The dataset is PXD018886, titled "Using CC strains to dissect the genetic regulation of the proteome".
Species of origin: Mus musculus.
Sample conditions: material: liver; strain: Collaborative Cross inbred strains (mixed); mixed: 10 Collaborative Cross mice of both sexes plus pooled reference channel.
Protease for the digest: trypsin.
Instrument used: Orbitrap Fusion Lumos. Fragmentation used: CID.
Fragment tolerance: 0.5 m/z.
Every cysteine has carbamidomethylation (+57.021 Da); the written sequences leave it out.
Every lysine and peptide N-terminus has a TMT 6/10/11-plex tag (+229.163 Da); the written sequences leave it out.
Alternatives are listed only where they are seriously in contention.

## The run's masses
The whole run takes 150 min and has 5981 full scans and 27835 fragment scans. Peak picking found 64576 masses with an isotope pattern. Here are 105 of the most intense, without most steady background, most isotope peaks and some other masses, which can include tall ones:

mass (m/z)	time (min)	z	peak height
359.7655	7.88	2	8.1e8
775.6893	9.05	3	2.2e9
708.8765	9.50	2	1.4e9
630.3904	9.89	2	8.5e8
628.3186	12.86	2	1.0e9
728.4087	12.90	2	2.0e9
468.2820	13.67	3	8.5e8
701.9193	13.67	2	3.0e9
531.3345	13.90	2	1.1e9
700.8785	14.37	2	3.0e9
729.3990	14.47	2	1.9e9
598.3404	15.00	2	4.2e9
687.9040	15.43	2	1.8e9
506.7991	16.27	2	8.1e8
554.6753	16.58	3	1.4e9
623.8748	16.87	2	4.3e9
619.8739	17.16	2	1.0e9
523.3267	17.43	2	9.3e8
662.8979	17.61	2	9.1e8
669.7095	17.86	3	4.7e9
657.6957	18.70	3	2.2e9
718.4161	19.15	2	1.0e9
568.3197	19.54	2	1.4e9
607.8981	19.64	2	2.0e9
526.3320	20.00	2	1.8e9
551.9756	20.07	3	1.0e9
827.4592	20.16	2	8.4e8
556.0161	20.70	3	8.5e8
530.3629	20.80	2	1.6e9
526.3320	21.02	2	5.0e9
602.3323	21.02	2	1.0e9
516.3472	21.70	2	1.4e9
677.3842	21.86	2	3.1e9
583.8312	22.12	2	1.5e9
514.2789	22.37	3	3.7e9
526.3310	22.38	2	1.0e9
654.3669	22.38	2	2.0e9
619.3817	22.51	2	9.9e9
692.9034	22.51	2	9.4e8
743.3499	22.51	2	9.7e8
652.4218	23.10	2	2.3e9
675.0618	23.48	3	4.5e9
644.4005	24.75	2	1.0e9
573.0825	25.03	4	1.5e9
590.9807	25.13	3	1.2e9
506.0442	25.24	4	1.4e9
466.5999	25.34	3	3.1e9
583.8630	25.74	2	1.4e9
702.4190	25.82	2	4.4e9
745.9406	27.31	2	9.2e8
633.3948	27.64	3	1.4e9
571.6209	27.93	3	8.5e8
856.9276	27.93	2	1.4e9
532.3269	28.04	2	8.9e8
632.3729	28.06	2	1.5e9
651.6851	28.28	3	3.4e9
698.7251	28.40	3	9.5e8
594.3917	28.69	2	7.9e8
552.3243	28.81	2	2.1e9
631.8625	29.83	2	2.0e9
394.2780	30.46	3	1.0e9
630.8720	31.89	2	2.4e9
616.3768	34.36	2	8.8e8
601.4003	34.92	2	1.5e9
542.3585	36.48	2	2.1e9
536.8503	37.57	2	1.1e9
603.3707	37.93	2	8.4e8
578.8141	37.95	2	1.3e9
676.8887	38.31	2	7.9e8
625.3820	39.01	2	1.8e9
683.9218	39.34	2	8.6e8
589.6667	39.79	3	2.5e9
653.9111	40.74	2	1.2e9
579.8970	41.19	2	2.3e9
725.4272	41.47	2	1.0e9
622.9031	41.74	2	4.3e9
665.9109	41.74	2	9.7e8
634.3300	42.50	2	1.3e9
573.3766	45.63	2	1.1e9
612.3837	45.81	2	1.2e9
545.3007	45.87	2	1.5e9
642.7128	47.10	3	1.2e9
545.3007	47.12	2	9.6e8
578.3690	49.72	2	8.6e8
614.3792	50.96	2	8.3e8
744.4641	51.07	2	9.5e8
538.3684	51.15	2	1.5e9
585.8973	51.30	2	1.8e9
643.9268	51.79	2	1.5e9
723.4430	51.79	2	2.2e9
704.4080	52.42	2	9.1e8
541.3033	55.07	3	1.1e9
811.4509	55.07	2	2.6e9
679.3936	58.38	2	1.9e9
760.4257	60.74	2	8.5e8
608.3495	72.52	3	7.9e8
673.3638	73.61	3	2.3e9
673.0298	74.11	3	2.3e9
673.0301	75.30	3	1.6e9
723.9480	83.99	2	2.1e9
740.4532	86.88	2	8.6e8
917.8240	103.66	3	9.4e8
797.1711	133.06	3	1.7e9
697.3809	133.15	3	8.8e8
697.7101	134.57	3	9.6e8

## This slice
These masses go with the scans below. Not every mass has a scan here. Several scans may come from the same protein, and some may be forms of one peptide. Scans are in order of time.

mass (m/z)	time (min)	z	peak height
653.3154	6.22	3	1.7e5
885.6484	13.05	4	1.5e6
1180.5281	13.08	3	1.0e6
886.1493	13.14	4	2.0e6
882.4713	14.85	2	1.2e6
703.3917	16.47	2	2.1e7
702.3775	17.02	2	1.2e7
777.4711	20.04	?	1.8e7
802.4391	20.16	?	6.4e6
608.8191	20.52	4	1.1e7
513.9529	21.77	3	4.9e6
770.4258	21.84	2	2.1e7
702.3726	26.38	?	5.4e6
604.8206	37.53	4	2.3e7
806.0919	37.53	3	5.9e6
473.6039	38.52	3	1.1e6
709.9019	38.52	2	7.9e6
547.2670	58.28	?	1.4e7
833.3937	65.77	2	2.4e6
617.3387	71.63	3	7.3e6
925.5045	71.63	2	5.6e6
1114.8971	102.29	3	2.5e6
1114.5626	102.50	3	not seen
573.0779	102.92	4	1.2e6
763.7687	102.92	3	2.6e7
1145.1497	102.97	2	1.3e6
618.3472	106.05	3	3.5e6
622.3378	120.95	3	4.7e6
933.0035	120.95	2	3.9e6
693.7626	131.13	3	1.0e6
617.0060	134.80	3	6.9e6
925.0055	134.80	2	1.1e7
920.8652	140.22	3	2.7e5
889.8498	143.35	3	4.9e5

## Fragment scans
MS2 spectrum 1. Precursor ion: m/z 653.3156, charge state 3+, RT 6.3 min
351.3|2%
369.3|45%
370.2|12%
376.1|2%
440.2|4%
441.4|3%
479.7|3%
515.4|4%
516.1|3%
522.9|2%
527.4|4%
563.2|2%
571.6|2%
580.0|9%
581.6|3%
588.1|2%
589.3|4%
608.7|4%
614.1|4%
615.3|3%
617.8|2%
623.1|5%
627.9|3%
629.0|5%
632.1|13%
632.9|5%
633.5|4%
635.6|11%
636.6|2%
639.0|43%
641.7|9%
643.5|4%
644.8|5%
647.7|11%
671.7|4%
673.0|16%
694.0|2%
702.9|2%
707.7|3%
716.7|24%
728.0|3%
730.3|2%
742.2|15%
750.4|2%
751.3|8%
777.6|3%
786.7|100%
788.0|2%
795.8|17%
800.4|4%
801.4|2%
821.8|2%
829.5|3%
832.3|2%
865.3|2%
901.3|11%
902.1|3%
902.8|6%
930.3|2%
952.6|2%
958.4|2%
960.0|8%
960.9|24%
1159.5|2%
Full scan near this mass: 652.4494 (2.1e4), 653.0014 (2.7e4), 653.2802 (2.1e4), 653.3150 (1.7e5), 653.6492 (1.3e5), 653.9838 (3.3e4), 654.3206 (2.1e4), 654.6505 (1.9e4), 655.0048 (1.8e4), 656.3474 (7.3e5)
Marked peaks: 369.3 y3+ +PPR, 440.2 y4+ +A, 527.4 y5+ +S, 800.4 y8+ +GES, 730.3 b4+, 829.5 b5+ +V, 580.0 b8++ +EAE, 673.0 b10++ +GE, 716.7 b11++ +S, 795.8 b13++ +SA, 786.7 b13-H2O++, 751.3 b12-H2O++ or b12-NH3++, 647.7 parent-H2O+++, 370.2 y3+ isotope, 801.4 y8+ isotope
Candidate sequences: {"DQEQVEAEGESSAPPR": 0.90}
From: DET1- and DDB1-associated protein 1 (Dda1, Q9D9Z5)

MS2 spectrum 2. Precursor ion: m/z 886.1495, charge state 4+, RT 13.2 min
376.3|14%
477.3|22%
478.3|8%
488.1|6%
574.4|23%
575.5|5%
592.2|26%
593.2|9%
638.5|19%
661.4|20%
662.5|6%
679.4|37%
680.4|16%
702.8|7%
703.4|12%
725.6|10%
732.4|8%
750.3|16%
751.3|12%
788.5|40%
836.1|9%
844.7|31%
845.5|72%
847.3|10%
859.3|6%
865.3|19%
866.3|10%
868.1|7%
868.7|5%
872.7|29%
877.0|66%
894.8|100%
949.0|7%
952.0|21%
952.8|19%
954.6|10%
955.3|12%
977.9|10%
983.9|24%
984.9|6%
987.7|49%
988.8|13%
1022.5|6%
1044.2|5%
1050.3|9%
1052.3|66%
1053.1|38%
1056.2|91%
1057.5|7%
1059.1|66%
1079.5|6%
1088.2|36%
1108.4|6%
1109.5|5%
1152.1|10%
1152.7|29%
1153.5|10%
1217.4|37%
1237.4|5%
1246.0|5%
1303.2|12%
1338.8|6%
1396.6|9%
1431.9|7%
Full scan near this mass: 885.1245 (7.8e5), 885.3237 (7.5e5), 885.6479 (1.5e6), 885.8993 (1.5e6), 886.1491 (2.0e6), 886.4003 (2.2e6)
Marked peaks: 376.3 y1+ +K, 477.3 y2+ +T, 592.2 y3+ +D, 679.4 y4+ +S, 750.3 y5+ +A, 865.3 y6+ +D, 1108.4 y9+ +GDA, 1237.4 y10+ +E, 877.0 y15++, 488.1 b2+ +EE, 638.5 b8++, 702.8 b9++ +E, 788.5 b11++ +GN, 844.7 b12++ +I, 894.8 b13++ +V, 952.0 b14++ +D, 987.7 b15++ +A, 1052.3 b16++ +E, 1152.1 b18++ +AE, 661.4 y4-H2O+, 732.4 y5-H2O+, 847.3 y6-H2O+, 478.3 y2+ isotope, 593.2 y3+ isotope, 662.5 y4-H2O+ isotope, 680.4 y4+ isotope, 866.3 y6+ isotope, 1109.5 y9+ isotope
Candidate sequences: {"EEERDEEEEGNIVDAEAEEGDADASDTK selected as M+2": 0.75, "EEERDEEEEGN[+0.9840]IVDAEAEEGDADASDTK selected as M+1": 0.25}
The 1 Da shift has two readings: isotope or deamidation.
From: DNA-directed RNA polymerase I subunit RPA1 (Polr1a, O35134)

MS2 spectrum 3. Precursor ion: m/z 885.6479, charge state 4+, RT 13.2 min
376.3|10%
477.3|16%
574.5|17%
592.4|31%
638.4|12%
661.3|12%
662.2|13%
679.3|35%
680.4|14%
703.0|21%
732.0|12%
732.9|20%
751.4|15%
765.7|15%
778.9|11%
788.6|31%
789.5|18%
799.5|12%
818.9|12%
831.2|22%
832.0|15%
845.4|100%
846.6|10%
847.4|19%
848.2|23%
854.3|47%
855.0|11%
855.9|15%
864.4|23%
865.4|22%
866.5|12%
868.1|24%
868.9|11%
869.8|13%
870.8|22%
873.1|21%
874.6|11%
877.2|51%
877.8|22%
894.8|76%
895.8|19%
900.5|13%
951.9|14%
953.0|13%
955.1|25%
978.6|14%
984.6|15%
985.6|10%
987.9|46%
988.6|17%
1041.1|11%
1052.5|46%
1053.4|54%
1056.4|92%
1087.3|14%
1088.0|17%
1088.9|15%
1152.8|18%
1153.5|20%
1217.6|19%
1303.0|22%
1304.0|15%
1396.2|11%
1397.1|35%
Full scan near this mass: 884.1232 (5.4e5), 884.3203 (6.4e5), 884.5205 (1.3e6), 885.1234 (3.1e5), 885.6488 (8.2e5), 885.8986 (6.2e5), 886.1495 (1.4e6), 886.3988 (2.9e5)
Marked peaks: 376.3 y1+ +K, 477.3 y2+ +T, 592.4 y3+ +D, 679.3 y4+ +S, 877.2 y15++, 638.4 b8++, 703.0 b9++ +E, 788.6 b11++ +GN, 845.4 b12++ +I, 894.8 b13++ +V, 951.9 b14++ +D, 987.9 b15++ +A, 1087.3 b17++ +EA, 1303.0 b21++, 661.3 y4-H2O+, 662.2 y4-NH3+, 847.4 y6-H2O+, 978.6 b15-H2O++, 680.4 y4+ isotope
Candidate sequences: {"EEERDEEEEGNIVDAEAEEGDADASDTK": 0.99}
From: DNA-directed RNA polymerase I subunit RPA1 (Polr1a, O35134)

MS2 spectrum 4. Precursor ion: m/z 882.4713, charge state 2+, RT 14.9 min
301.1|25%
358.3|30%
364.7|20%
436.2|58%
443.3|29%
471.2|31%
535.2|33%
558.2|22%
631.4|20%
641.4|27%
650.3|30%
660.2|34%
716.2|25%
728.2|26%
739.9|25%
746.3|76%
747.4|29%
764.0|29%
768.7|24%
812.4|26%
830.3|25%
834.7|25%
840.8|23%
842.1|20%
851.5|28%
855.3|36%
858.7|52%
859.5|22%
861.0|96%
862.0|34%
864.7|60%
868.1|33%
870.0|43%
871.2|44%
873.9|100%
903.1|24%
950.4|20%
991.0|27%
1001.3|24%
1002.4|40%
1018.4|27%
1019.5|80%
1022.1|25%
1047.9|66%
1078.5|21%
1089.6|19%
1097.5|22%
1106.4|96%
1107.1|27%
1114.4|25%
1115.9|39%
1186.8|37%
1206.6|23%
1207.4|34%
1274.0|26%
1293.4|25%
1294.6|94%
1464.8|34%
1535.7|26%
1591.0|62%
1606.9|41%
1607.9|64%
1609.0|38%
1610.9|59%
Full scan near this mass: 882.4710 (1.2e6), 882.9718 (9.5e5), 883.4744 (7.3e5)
Marked peaks: 650.3 y6+, 834.7 y8+ +AI, 1018.4 y10+ +PS, 1206.6 y12+ +TS, 1293.4 y13+ +S, 301.1 b1+ +A, 358.3 b2+ +G, 471.2 b3+ +L, 558.2 b4+ +S, 746.3 b6+ +TS, 1114.4 b10+, 641.4 b5-H2O+, 443.3 a3+, 631.4 a5+, 1001.3 b9+ or y10-NH3+, 873.9 parent-H2O++, 747.4 b6+ isotope
Candidate sequences: {"AGLSTSPSAIASTSER": 0.99}
From: HECT-type E3 ubiquitin transferase (Herc1, E9PZP8)

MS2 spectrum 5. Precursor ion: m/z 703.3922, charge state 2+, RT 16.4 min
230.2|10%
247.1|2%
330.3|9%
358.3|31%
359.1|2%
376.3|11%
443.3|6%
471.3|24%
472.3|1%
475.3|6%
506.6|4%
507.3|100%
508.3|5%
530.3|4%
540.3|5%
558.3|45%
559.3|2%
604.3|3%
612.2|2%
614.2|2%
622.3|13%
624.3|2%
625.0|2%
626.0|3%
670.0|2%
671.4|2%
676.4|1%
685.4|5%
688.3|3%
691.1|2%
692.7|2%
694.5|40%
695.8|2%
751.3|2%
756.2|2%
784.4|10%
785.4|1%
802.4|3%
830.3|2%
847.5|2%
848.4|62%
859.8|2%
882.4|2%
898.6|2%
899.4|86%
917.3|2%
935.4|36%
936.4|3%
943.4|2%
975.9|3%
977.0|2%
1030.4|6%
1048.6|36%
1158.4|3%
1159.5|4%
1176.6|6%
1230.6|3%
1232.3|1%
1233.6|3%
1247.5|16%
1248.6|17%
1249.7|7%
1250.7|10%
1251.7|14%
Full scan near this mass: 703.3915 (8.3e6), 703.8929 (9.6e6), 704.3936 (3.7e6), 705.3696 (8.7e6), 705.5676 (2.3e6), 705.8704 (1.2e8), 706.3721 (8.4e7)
Marked peaks: 376.3 y1+ +K, 507.3 y2+ +M, 622.3 y3+ +D, 848.4 y5+ +PE, 935.4 y6+ +S, 1048.6 y7+ +L, 471.3 b2+ +QL, 558.3 b3+ +S, 784.4 b5+ +PE, 899.4 b6+ +D, 1030.4 b7+ +M, 604.3 y3-H2O+, 540.3 b3-H2O+, 882.4 b6-NH3+, 330.3 a1+, 443.3 a2+, 530.3 a3+, 358.3 b1+ or y1-H2O+, 694.5 parent-H2O++, 472.3 b2+ isotope, 508.3 y2+ isotope, 559.3 b3+ isotope, 785.4 b5+ isotope, 936.4 y6+ isotope
Candidate sequences: {"QLSPEDMK": 0.99}
From: Aldo-keto reductase family 1 member C13 (Akr1c13, Q8VC28)

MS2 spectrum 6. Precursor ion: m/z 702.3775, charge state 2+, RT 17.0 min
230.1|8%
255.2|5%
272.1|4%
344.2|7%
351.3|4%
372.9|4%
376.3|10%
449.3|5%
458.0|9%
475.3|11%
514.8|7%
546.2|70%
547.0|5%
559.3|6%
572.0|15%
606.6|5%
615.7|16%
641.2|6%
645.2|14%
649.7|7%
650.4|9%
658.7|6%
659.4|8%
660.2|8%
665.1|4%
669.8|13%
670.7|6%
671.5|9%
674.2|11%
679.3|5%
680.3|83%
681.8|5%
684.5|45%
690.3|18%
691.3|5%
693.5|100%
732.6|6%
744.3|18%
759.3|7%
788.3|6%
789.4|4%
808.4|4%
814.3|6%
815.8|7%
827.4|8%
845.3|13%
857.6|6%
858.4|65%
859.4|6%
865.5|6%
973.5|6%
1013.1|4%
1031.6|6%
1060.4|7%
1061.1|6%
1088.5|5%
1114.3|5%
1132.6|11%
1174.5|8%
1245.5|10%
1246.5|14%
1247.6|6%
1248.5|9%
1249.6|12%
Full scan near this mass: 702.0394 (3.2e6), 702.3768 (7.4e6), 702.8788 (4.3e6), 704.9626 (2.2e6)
Marked peaks: 272.1 y2+ +PR, 559.3 y4+ +WT, 660.2 y5+ +T, 759.3 y6+ +V, 858.4 y7+ +V, 973.5 y8+ +D, 1060.4 y9+ +S, 344.2 b1+ +N, 546.2 b3+ +SD, 645.2 b4+ +V, 744.3 b5+ +V, 845.3 b6+ +T, 1031.6 b7+ +W, 1132.6 b8+ +T, 827.4 b6-H2O+, 693.5 parent-H2O++, 547.0 b3+ isotope, 859.4 y7+ isotope
Candidate sequences: {"NSDVVTWTPR": 0.99}
From: Cytidine monophosphate-N-acetylneuraminic acid hydroxylase (Cmah, Q61419)

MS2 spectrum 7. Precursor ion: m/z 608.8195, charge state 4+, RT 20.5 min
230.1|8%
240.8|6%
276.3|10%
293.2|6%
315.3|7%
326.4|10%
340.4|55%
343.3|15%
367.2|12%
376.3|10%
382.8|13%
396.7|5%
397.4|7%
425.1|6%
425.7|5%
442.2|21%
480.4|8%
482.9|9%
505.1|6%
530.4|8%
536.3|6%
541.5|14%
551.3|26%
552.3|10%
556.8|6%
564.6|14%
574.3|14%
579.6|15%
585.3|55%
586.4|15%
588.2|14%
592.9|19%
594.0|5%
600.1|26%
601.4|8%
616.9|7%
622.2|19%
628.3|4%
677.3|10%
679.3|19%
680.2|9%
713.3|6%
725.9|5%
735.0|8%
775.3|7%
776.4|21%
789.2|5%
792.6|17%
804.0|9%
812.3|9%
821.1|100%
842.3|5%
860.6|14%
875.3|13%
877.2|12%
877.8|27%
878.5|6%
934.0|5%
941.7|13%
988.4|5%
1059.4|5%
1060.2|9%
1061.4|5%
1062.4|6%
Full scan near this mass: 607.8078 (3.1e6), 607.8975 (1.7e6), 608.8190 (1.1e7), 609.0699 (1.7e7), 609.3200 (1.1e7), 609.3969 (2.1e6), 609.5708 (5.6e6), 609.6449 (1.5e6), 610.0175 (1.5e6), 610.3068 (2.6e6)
Marked peaks: 585.3 y5+, 293.2 y5++, 713.3 y6+ +Q, 735.0 y12++, 792.6 y13++ +D, 821.1 y14++ +G, 877.8 y15++ +I, 941.7 y16++ +Q, 367.2 b1+ +H, 480.4 b2+ +L, 240.8 b2++, 551.3 b3+ +A, 276.3 b3++, 679.3 b4+ +Q, 340.4 b4++, 396.7 b5++ +I, 425.1 b6++ +G, 482.9 b7++ +D, 804.0 b12++, 860.6 b13++ +I, 725.9 y12-H2O++, 552.3 b3+ isotope, 586.4 y5+ isotope, 680.2 b4+ isotope
Candidate sequences: {"HLAQIGDEM[+15.9949]DHNIQPTLVR": 0.99}
From: BH3-interacting domain death agonist (Bid, P70444)

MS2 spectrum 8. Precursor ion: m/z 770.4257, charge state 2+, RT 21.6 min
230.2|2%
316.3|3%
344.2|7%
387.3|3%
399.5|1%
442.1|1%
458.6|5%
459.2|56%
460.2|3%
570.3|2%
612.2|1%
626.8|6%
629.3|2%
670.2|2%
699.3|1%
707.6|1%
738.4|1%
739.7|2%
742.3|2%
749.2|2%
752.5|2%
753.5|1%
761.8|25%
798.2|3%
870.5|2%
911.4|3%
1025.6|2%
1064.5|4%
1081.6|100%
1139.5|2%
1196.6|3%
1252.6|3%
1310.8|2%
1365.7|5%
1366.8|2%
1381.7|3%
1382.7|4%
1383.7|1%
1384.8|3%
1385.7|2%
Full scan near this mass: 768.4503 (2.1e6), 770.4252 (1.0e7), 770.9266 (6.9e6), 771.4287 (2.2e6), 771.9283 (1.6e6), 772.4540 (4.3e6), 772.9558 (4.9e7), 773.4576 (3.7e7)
Marked peaks: 1081.6 y9+, 1196.6 y10+ +D, 344.2 b1+ +N, 459.2 b2+ +D, 798.2 b5+ +PNQ, 911.4 b6+ +L, 1025.6 b7+ +N, 1139.5 b8+ +N, 1252.6 b9+ +L, 1365.7 b10+ +I, 1064.5 y9-NH3+, 316.3 a1+, 460.2 b2+ isotope, 1366.8 b10+ isotope
Candidate sequences: {"NDPNQLNNLIR": 0.99}
From: Cytidine monophosphate-N-acetylneuraminic acid hydroxylase (Cmah, Q61419)

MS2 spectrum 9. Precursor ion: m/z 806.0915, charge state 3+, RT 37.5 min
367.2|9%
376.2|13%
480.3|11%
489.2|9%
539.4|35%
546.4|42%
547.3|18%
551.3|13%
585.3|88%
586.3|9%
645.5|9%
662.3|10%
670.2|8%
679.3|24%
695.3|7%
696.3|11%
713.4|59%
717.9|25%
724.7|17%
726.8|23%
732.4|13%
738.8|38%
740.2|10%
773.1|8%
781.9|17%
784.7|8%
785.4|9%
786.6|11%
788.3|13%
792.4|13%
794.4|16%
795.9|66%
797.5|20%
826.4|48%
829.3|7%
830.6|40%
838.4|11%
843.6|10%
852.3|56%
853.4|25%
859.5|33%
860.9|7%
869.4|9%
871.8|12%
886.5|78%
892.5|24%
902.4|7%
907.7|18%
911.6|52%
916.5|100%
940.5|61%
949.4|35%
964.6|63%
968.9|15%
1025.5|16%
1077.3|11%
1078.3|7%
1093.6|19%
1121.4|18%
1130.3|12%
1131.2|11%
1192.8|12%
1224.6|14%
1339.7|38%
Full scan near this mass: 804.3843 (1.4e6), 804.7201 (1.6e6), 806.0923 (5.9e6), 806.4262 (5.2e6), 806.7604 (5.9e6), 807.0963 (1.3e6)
Relative to scan 7, the neutral mass is about 16.00 Da lighter. The peaks in common include that scan's b1+, b2+, b3+, b4+, y5+ and y6+. Moved by the same mass, divided by the ion's charge: that scan's b12++ to 795.9, b13++ to 852.3, y12++ to 726.8, y13++ to 784.7, y15++ to 869.4.
Marked peaks: 585.3 y5+, 713.4 y6+ +Q, 826.4 y7+ +I, 940.5 y8+ +N, 539.4 y9++ +H, 726.8 y12++ +EMD, 784.7 y13++ +D, 869.4 y15++ +IG, 968.9 y17++ +AQ, 1025.5 y18++ +L, 367.2 b1+ +H, 480.3 b2+ +L, 551.3 b3+ +A, 679.3 b4+ +Q, 792.4 b5+ +I, 1093.6 b8+ +GDE, 1224.6 b9+ +M, 1339.7 b10+ +D, 670.2 b10++, 738.8 b11++ +H, 795.9 b12++ +N, 852.3 b13++ +I, 916.5 b14++ +Q, 695.3 y6-H2O+, 717.9 y12-H2O++, 843.6 b13-H2O++, 662.3 y11++ or b4-NH3+, 964.6 b7+ or b15++, 586.3 y5+ isotope
Candidate sequences: {"HLAQIGDEMDHNIQPTLVR": 0.99}
From: BH3-interacting domain death agonist (Bid, P70444)

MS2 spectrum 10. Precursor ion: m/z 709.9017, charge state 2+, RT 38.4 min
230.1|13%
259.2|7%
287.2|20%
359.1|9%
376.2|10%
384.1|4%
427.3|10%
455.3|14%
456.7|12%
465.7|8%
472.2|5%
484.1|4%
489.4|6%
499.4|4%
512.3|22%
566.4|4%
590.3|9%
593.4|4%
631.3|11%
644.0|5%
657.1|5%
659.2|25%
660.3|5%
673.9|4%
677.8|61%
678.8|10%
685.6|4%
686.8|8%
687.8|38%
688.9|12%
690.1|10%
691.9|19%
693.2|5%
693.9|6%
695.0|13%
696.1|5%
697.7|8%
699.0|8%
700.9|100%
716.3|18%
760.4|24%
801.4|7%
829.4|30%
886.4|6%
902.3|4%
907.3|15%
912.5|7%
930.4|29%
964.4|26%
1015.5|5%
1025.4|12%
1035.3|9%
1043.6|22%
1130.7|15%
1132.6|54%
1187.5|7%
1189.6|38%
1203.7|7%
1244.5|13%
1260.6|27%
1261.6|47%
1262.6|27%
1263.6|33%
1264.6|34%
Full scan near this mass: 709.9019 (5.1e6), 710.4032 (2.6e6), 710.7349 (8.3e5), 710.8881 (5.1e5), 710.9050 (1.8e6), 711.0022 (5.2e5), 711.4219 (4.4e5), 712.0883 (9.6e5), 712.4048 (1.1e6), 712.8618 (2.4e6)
Marked peaks: 376.2 y4+, 489.4 y5+ +L, 590.3 y6+ +T, 760.4 y8+ +GL, 907.3 y9+ +F, 964.4 y10+ +G, 1035.3 y11+ +A, 1132.6 y12+ +P, 287.2 b1+ +G, 384.1 b2+ +P, 455.3 b3+ +A, 512.3 b4+ +G, 659.2 b5+ +F, 716.3 b6+ +G, 829.4 b7+ +L, 930.4 b8+ +T, 1043.6 b9+ +L, 1130.7 b10+ +S, 1187.5 b11+ +G, 1244.5 b12+ +G, 359.1 y4-NH3+, 472.2 y5-NH3+, 912.5 b8-H2O+, 1025.4 b9-H2O+, 259.2 a1+, 427.3 a3+, 631.3 a5+, 801.4 a7+, 1015.5 a9+, 700.9 parent-H2O++, 660.3 b5+ isotope
Candidate sequences: {"GPAGFGLTLSGGR": 0.99}
From: PDZ domain-containing protein MAGIX (Magix, Q4KL35)

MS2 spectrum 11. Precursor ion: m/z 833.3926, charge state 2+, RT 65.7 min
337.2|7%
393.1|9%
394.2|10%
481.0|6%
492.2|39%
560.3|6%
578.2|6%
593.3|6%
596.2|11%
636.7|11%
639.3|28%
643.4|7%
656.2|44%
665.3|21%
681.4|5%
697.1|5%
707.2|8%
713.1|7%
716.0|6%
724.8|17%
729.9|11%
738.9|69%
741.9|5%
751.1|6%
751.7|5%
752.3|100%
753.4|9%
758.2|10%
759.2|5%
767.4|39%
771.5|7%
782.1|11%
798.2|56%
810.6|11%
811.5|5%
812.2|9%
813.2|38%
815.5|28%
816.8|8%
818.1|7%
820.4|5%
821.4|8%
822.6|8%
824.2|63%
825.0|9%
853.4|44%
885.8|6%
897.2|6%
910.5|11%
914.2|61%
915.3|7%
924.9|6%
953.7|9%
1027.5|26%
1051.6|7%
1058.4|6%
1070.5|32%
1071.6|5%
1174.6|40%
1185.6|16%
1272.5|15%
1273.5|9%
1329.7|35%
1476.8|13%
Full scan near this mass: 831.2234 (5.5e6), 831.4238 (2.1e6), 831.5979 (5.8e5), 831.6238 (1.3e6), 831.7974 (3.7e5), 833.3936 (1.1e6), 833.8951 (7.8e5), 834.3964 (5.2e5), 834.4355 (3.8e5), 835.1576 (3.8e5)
Marked peaks: 337.2 y3+ +FGN, 394.2 y4+ +G, 481.0 y5+ +S, 596.2 y6+ +D, 813.2 y8+ +GC, 914.2 y9+ +T, 1027.5 y10+ +I, 1174.6 y11+ +F, 393.1 b1+ +Y, 492.2 b2+ +V, 639.3 b3+ +F, 752.3 b4+ +I, 853.4 b5+ +T, 910.5 b6+ +G, 1070.5 b7+ +C, 1185.6 b8+ +D, 1272.5 b9+ +S, 1329.7 b10+ +G, 1476.8 b11+ +F, 578.2 y6-H2O+, 897.2 y9-NH3+, 824.2 parent-H2O++, 753.4 b4+ isotope, 915.3 y9+ isotope, 1071.6 b7+ isotope
Candidate sequences: {"YVFITGCDSGFGN": 0.99}
From: 17-beta-hydroxysteroid dehydrogenase type 6 (Hsd17b6, Q9R092) (or a close relative)

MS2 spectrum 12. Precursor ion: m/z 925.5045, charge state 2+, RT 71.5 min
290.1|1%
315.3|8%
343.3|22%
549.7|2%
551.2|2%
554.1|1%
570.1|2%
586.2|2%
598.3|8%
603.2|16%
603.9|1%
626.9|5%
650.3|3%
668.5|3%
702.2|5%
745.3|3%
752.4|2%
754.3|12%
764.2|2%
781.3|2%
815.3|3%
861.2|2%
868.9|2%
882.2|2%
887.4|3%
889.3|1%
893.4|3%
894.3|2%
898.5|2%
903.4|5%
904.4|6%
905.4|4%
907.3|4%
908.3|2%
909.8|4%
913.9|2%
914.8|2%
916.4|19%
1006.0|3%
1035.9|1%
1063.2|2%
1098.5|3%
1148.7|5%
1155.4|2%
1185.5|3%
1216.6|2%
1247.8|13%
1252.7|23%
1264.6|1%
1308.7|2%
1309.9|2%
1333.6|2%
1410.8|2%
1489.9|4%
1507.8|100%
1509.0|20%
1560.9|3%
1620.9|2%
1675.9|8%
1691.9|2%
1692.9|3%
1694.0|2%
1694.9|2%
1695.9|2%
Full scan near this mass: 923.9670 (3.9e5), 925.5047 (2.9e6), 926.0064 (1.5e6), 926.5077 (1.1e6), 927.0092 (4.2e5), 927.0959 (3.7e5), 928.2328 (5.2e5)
Marked peaks: 290.1 y2+ +DR, 603.2 y5+ +PSE, 702.2 y6+ +V, 815.3 y7+ +L, 1098.5 y9+ +PW, 1252.7 y11+ +PG, 626.9 y11++, 1410.8 y13+ +GT, 1507.8 y14+ +P, 754.3 y14++, 343.3 b1+ +I, 598.3 b4+ +PGT, 1148.7 b9+, 1247.8 b10+ +V, 1560.9 b13+ +PSE, 1675.9 b14+ +D, 586.2 y5-NH3+, 668.5 y12-H2O++, 1489.9 y14-H2O+, 315.3 a1+, 916.4 parent-H2O++
Candidate sequences: {"IPGTPGPWLVPSEDR": 0.99}
From: PDZ domain-containing protein MAGIX (Magix, Q4KL35)

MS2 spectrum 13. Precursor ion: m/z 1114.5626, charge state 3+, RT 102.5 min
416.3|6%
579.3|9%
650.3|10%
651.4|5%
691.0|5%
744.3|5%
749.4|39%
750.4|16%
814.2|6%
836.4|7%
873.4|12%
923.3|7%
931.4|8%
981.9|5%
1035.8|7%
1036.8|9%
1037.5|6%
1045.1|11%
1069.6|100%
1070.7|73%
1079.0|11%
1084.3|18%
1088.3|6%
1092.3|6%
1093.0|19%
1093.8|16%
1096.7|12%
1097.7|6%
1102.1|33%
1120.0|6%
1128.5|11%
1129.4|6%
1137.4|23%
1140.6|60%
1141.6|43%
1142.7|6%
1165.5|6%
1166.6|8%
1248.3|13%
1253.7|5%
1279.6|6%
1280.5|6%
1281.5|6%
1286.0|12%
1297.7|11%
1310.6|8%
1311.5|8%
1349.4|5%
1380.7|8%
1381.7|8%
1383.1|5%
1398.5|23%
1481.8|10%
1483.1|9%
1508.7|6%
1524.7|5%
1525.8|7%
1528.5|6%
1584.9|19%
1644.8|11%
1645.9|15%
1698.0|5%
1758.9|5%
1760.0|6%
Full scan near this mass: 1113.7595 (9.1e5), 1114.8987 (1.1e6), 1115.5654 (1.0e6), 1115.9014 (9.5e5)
Marked peaks: 744.3 y6+, 873.4 y7+ +E, 1069.6 y9+ +PV, 1140.6 y10+ +A, 1310.6 y12+ +GL, 931.4 y17++, 416.3 b2+ +SV, 579.3 b3+ +Y, 650.3 b4+ +A, 749.4 b5+ +V, 836.4 b6+ +S, 1037.5 b8+ +SN, 1165.5 b9+ +Q, 1279.6 b10+ +N, 1380.7 b11+ +T, 1481.8 b12+ +T, 1644.8 b13+ +Y, 1758.9 b14+ +N, 1045.1 b18++, 1137.4 b20++ +LA, 1508.7 y14-H2O+, 1093.0 b19-H2O++ or b19-NH3++, 1128.5 b20-H2O++ or b20-NH3++, 651.4 b4+ isotope, 750.4 b5+ isotope, 1070.7 y9+ isotope, 1141.6 y10+ isotope, 1280.5 b10+ isotope, 1311.5 y12+ isotope, 1381.7 b11+ isotope, 1760.0 b14+ isotope
Candidate sequences: {"SVYAVSSNQNTTYNGTDGLAPVEVEDLLR": 0.99}
From: Palmdelphin (Palmd, Q9JHU2)

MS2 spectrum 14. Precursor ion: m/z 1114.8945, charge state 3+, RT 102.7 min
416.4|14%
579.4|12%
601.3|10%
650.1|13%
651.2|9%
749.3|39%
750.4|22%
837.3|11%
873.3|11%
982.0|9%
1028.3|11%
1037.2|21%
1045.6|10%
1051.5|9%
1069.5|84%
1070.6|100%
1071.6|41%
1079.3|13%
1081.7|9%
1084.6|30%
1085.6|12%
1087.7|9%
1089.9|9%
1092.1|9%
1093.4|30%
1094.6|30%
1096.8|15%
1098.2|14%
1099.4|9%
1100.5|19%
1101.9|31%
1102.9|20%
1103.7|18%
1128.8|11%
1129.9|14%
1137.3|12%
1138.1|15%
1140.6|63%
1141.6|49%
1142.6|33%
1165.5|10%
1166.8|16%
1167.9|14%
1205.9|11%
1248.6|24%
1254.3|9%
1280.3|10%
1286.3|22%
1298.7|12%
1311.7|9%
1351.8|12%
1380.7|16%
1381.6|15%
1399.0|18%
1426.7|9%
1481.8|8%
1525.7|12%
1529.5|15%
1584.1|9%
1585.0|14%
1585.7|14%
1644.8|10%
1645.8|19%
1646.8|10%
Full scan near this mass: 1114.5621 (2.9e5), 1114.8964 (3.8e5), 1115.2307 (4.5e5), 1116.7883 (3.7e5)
Against scan 13, the neutral mass is about 1.00 Da heavier. The peaks in common include that scan's b5+, b9+, b11+, b13+, b18++, y7+, y9+ and y10+.
Marked peaks: 873.3 y7+, 1069.5 y9+ +PV, 1140.6 y10+ +A, 982.0 y18++, 1089.9 y20++ +NT, 1254.3 y23++ +SNQ, 579.4 b3+ +SVY, 749.3 b5+ +AV, 1165.5 b9+, 1380.7 b11+ +NT, 1644.8 b13+ +TY, 1045.6 b18++, 1101.9 b19++ +L, 1585.0 b28++, 1051.5 y9-H2O+, 750.4 b5+ isotope, 1141.6 y10+ isotope, 1381.6 b11+ isotope
Candidate sequences: {"SVYAVSSNQNTTYN[+0.9840]GTDGLAPVEVEDLLR": 0.85, "something else": 0.15}
From: Palmdelphin (Palmd, Q9JHU2)

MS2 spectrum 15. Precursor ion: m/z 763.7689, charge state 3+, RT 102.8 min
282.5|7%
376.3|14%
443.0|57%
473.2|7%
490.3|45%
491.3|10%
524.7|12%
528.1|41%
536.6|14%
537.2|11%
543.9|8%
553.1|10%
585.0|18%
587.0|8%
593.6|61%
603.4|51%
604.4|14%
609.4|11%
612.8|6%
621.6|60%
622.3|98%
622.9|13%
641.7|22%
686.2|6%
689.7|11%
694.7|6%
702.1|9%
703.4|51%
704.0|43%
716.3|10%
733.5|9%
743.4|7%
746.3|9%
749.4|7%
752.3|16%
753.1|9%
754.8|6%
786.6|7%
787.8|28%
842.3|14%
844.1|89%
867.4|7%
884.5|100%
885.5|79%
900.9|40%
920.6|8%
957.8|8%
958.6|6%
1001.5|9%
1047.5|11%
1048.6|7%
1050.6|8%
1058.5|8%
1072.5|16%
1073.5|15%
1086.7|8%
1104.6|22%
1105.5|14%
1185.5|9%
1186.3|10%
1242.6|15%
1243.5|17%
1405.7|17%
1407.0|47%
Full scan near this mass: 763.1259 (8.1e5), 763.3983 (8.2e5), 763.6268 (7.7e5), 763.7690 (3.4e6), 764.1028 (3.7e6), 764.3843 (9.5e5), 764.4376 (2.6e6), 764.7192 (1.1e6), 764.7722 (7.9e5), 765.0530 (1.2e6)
Marked peaks: 376.3 y1+ +K, 490.3 y2+ +N, 603.4 y3+ +I, 884.5 y6+ +PAI, 443.0 y6++, 1104.6 y8+ +GY, 553.1 y8++, 609.4 y9++ +I, 842.3 b5+, 1072.5 b7+ +TE, 1185.5 b8+ +I, 593.6 b8++, 1242.6 b9+ +G, 622.3 b9++, 1405.7 b10+ +Y, 703.4 b10++, 752.3 b11++ +P, 787.8 b12++ +A, 844.1 b13++ +I, 900.9 b14++ +I, 957.8 b15++ +N, 473.2 y2-NH3+, 543.9 y8-H2O++, 612.8 b9-H2O++, 491.3 y2+ isotope, 604.4 y3+ isotope, 1105.5 y8+ isotope
Candidate sequences: {"SPWIETEIGYPAIINK": 0.99}
From: Sulfotransferase (Sult2a2, Q3UEP5)

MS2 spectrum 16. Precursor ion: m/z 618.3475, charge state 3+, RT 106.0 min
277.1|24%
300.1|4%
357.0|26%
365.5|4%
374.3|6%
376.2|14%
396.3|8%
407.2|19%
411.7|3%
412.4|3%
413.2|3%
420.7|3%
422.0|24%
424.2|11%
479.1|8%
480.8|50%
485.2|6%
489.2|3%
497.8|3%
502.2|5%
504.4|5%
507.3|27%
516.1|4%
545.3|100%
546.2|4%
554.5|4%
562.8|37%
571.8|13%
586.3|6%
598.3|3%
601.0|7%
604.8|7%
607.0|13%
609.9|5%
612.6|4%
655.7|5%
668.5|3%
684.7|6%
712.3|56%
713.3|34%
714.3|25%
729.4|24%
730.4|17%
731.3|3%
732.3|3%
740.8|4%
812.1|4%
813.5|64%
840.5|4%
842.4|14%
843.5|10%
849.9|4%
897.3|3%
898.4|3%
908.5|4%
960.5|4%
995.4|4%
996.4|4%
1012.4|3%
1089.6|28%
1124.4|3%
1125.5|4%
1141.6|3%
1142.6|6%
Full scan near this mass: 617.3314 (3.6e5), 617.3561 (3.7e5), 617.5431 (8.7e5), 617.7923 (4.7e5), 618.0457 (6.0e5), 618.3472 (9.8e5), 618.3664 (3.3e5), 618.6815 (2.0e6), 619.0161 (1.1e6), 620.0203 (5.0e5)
Marked peaks: 374.3 y3+ +FAH, 502.2 y4+ +Q, 712.3 y6+ +PI, 420.7 y7++ +Q, 897.3 y8+ +G, 1124.4 y10+ +LN, 562.8 y10++, 729.4 b4+, 842.4 b5+ +L, 422.0 b5++, 507.3 b7++ +NG, 1141.6 b8+ +Q, 357.0 y6++ or y3-NH3+, 713.3 y6+ isotope
Candidate sequences: {"VTWLLNGQPIQFAH": 0.99}
From: Myosin light chain kinase, smooth muscle (Mylk, Q6PDN3)

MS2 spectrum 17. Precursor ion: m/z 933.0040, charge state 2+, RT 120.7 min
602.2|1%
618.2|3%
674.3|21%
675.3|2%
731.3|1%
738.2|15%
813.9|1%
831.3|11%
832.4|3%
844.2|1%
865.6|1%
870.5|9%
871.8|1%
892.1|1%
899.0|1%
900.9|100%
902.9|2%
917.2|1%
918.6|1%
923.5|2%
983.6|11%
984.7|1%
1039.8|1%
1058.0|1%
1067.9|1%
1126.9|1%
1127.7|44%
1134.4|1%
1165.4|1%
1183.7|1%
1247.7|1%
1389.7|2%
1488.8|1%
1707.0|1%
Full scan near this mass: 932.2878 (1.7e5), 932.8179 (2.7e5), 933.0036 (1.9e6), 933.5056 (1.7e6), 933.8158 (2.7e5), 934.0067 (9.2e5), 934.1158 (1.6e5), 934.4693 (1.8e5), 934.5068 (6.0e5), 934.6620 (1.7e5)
Marked peaks: 618.2 y6+, 1127.7 y10+, 738.2 b4+
Candidate sequences: {"M[+15.9949]VFDPWLIGPAFAR": 0.90}
From: Cytidine monophosphate-N-acetylneuraminic acid hydroxylase (Cmah, Q61419)

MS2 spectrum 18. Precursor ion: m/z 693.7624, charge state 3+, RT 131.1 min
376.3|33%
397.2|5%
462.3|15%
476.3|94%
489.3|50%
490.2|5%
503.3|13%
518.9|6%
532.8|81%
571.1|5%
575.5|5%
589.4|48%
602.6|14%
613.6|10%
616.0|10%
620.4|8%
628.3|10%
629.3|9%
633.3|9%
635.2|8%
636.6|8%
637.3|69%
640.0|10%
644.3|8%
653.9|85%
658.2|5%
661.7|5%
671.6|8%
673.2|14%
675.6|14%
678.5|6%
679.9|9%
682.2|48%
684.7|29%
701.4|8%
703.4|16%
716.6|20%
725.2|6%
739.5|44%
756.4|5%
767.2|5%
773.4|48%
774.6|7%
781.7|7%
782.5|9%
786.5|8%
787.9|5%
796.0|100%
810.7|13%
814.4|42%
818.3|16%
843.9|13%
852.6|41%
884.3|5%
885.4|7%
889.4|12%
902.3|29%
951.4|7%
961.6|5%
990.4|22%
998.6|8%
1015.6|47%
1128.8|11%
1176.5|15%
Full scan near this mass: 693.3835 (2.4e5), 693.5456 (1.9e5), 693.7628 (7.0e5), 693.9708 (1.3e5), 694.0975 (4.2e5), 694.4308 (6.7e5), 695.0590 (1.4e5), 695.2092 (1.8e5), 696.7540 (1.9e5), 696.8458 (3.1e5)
Marked peaks: 376.3 y1+ +K, 489.3 y2+ +L, 602.6 y3+ +L, 716.6 y4+ +N, 773.4 y5+ +G, 902.3 y6+ +E, 1015.6 y7+ +L, 1128.8 y8+ +I, 633.3 y9++ +H, 701.4 b5+, 814.4 b6+ +L, 951.4 b7+ +H, 476.3 b7++, 532.8 b8++ +I, 589.4 b9++ +L, 653.9 b10++ +E, 682.2 b11++ +G, 739.5 b12++ +N, 796.0 b13++ +L, 852.6 b14++ +L, 756.4 y5-NH3+, 490.2 y2+ isotope
Candidate sequences: {"AVGPFLHILEGNLLK": 0.99}
From: Lysophosphatidic acid phosphatase type 6 (Acp6, Q8BP40)

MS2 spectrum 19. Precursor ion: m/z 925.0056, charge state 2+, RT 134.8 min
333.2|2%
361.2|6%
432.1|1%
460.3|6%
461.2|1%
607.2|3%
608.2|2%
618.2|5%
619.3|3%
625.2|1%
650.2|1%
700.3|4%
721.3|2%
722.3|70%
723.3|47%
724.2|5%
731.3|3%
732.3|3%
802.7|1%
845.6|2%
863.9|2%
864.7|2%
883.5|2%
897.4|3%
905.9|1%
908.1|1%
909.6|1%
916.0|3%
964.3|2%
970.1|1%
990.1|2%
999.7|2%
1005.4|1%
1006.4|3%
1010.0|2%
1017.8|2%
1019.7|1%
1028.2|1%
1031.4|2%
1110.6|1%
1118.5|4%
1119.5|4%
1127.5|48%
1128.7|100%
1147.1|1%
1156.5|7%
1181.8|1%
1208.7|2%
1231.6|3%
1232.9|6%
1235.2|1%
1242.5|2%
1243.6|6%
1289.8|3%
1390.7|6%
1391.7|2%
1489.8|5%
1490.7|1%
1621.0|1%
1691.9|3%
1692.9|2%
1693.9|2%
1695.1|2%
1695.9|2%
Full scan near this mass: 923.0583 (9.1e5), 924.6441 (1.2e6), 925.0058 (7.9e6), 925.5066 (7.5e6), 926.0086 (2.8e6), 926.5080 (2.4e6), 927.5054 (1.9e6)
Against scan 17, the neutral mass is about 16.00 Da lighter. Recurring here: that scan's y6+ and y10+. Shifted by that mass: that scan's b4+ to 722.3.
Marked peaks: 618.2 y6+, 731.3 y7+ +I, 1127.5 y10+ +PWL, 361.2 b1+ +M, 460.3 b2+ +V, 607.2 b3+ +F, 722.3 b4+ +D, 1118.5 b7+ +PWL, 1231.6 b8+ +I, 333.2 a1+, 916.0 parent-H2O++, 461.2 b2+ isotope, 608.2 b3+ isotope, 619.3 y6+ isotope
Candidate sequences: {"MVFDPWLIGPAFAR": 0.99}
From: Cytidine monophosphate-N-acetylneuraminic acid hydroxylase (Cmah, Q61419)

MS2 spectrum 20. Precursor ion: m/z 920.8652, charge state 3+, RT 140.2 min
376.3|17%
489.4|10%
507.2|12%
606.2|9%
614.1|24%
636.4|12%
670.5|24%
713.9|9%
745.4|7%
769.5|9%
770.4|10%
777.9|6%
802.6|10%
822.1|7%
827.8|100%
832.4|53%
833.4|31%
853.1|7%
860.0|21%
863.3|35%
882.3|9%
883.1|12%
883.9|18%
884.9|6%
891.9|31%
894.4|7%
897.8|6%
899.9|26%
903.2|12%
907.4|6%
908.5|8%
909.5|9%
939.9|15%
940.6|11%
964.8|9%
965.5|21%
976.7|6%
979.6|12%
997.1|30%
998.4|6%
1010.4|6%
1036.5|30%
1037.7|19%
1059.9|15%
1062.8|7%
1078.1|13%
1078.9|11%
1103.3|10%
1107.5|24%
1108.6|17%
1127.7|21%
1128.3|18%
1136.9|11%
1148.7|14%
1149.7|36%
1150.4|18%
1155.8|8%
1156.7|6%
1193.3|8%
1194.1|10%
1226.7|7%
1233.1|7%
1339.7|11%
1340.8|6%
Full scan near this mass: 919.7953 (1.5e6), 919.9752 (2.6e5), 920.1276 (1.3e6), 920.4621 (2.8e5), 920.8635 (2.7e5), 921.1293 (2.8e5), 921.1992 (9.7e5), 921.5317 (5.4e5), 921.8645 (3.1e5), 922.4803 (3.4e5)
Marked peaks: 376.3 y1+ +K, 489.4 y2+ +L, 636.4 y3+ +F, 832.4 y5+ +PV, 979.6 y6+ +M[+15.9949], 1036.5 y7+ +G, 1107.5 y8+ +A, 939.9 y15++, 1155.8 b8+, 1226.7 b9+ +A, 1339.7 b10+ +L, 670.5 b10++, 713.9 b11++ +S, 777.9 b12++ +Q, 827.8 b13++ +V, 863.3 b14++ +A, 891.9 b15++ +G, 1136.9 b19++, 1193.3 b20++ +L, 882.3 b6+ or b15-H2O++, 1127.7 b19-H2O++ or a8+, 833.4 y5+ isotope, 1037.7 y7+ isotope, 1108.6 y8+ isotope, 1156.7 b8+ isotope, 1340.8 b10+ isotope
Candidate sequences: {"VTPLLESWALSQVAGM[+15.9949]PVFLK": 0.99}
From: Serine dehydratase-like (Sdsl, Q8R238)

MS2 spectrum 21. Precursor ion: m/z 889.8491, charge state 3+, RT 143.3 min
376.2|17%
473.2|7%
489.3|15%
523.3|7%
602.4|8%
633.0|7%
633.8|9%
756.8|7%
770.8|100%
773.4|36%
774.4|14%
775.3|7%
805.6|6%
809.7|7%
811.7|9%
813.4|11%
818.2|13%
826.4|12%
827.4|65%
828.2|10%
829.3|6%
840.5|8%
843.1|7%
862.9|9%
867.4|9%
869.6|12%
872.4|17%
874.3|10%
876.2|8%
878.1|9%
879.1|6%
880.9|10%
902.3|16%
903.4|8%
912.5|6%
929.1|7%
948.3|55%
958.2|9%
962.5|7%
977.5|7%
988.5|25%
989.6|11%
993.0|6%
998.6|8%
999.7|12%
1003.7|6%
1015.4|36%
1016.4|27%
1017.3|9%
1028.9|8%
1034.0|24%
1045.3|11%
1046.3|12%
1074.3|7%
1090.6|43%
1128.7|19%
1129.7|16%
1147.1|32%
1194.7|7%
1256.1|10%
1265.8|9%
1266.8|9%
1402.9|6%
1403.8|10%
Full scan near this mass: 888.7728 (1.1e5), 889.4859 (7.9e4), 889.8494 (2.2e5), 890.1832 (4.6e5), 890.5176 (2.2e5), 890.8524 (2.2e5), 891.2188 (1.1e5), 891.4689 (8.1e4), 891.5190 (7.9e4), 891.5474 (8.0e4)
Relative to scan 18, this peptide measures about 588.26 Da heavier. Recurring here: that scan's y1+, y2+, y3+, y5+, y6+, y7+ and y8+. Shifted by that mass, divided by the ion's charge: scan 18's b6+ to 1402.9 (b11+ here), b8++ to 827.4 (b13++ here), b10++ to 948.3 (b15++ here), b12++ to 1034.0 (b17++ here), b13++ to 1090.6 (b18++ here).
Marked peaks: 376.2 y1+ +K, 489.3 y2+ +L, 602.4 y3+ +L, 773.4 y5+ +GN, 902.3 y6+ +E, 1015.4 y7+ +L, 1128.7 y8+ +I, 1265.8 y9+ +H, 811.7 y12++ +PFL, 840.5 y13++ +G, 988.5 b7+, 1045.3 b8+ +G, 1402.9 b11+ +PFL, 827.4 b13++ +HI, 948.3 b15++ +LE, 1034.0 b17++ +GN, 1090.6 b18++ +L, 880.9 y14-H2O++, 872.4 b6-NH3+, 770.8 b12++ or y19+++, 774.4 y5+ isotope, 903.4 y6+ isotope, 989.6 b7+ isotope, 1016.4 y7+ isotope, 1129.7 y8+ isotope, 1266.8 y9+ isotope
Candidate sequences: {"ESIQMAVGPFLHILEGNLLK": 0.99}
From: Lysophosphatidic acid phosphatase type 6 (Acp6, Q8BP40)

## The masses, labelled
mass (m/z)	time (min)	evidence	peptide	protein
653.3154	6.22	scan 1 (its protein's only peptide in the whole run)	DQEQVEAEGESSAPPR	Dda1 (rests on one peptide)
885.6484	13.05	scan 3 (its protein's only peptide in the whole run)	EEERDEEEEGNIVDAEAEEGDADASDTK	Polr1a (rests on one peptide)
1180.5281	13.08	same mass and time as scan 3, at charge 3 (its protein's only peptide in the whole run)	EEERDEEEEGNIVDAEAEEGDADASDTK	Polr1a (rests on one peptide)
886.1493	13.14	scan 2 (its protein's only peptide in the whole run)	EEERDEEEEGNIVDAEAEEGDADASDTK selected as M+2 (uncertain)	Polr1a (rests on one peptide)
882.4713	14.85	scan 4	AGLSTSPSAIASTSER	Herc1
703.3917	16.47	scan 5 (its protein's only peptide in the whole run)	QLSPEDMK	Akr1c13 (rests on one peptide)
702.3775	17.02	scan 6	NSDVVTWTPR	Cmah
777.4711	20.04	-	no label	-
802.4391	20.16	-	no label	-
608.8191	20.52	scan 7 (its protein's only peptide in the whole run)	HLAQIGDEM[+15.9949]DHNIQPTLVR	Bid (rests on one peptide)
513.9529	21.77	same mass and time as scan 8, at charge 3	NDPNQLNNLIR	Cmah
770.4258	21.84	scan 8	NDPNQLNNLIR	Cmah
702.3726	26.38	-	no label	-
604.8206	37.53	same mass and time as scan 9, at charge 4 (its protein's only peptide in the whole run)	HLAQIGDEMDHNIQPTLVR	Bid (rests on one peptide)
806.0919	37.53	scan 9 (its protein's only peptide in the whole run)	HLAQIGDEMDHNIQPTLVR	Bid (rests on one peptide)
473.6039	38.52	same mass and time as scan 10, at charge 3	GPAGFGLTLSGGR	Magix
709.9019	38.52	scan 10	GPAGFGLTLSGGR	Magix
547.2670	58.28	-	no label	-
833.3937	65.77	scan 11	YVFITGCDSGFGN	Hsd17b6 (or a close relative)
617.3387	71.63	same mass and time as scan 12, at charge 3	IPGTPGPWLVPSEDR	Magix
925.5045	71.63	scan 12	IPGTPGPWLVPSEDR	Magix
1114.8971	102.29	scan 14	SVYAVSSNQNTTYN[+0.9840]GTDGLAPVEVEDLLR	Palmd
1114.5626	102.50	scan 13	SVYAVSSNQNTTYNGTDGLAPVEVEDLLR	Palmd
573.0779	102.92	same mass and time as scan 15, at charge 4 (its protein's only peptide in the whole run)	SPWIETEIGYPAIINK	Sult2a2 (rests on one peptide)
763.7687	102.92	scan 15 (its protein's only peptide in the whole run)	SPWIETEIGYPAIINK	Sult2a2 (rests on one peptide)
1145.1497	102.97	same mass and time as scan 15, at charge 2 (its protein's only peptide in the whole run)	SPWIETEIGYPAIINK	Sult2a2 (rests on one peptide)
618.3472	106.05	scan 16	VTWLLNGQPIQFAH	Mylk
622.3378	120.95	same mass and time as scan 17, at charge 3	M[+15.9949]VFDPWLIGPAFAR	Cmah
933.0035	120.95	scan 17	M[+15.9949]VFDPWLIGPAFAR	Cmah
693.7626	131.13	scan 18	AVGPFLHILEGNLLK	Acp6
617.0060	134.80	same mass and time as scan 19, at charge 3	MVFDPWLIGPAFAR	Cmah
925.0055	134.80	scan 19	MVFDPWLIGPAFAR	Cmah
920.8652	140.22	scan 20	VTPLLESWALSQVAGM[+15.9949]PVFLK	Sdsl
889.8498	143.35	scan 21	ESIQMAVGPFLHILEGNLLK	Acp6

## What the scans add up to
- Scans 6, 8, 17 and 19: 3 peptides of Cytidine monophosphate-N-acetylneuraminic acid hydroxylase (Cmah, Q61419). These scans cover residues 156-169, 379-389 and 391-400 of its 577 residues.
- Scans 10 and 12: 2 peptides of PDZ domain-containing protein MAGIX (Magix, Q4KL35). These scans cover residues 134-146 and 285-299 of its 324 residues.
- Scans 18 and 21: 2 peptides of Lysophosphatidic acid phosphatase type 6 (Acp6, Q8BP40). These scans cover residues 287-306 of its 418 residues.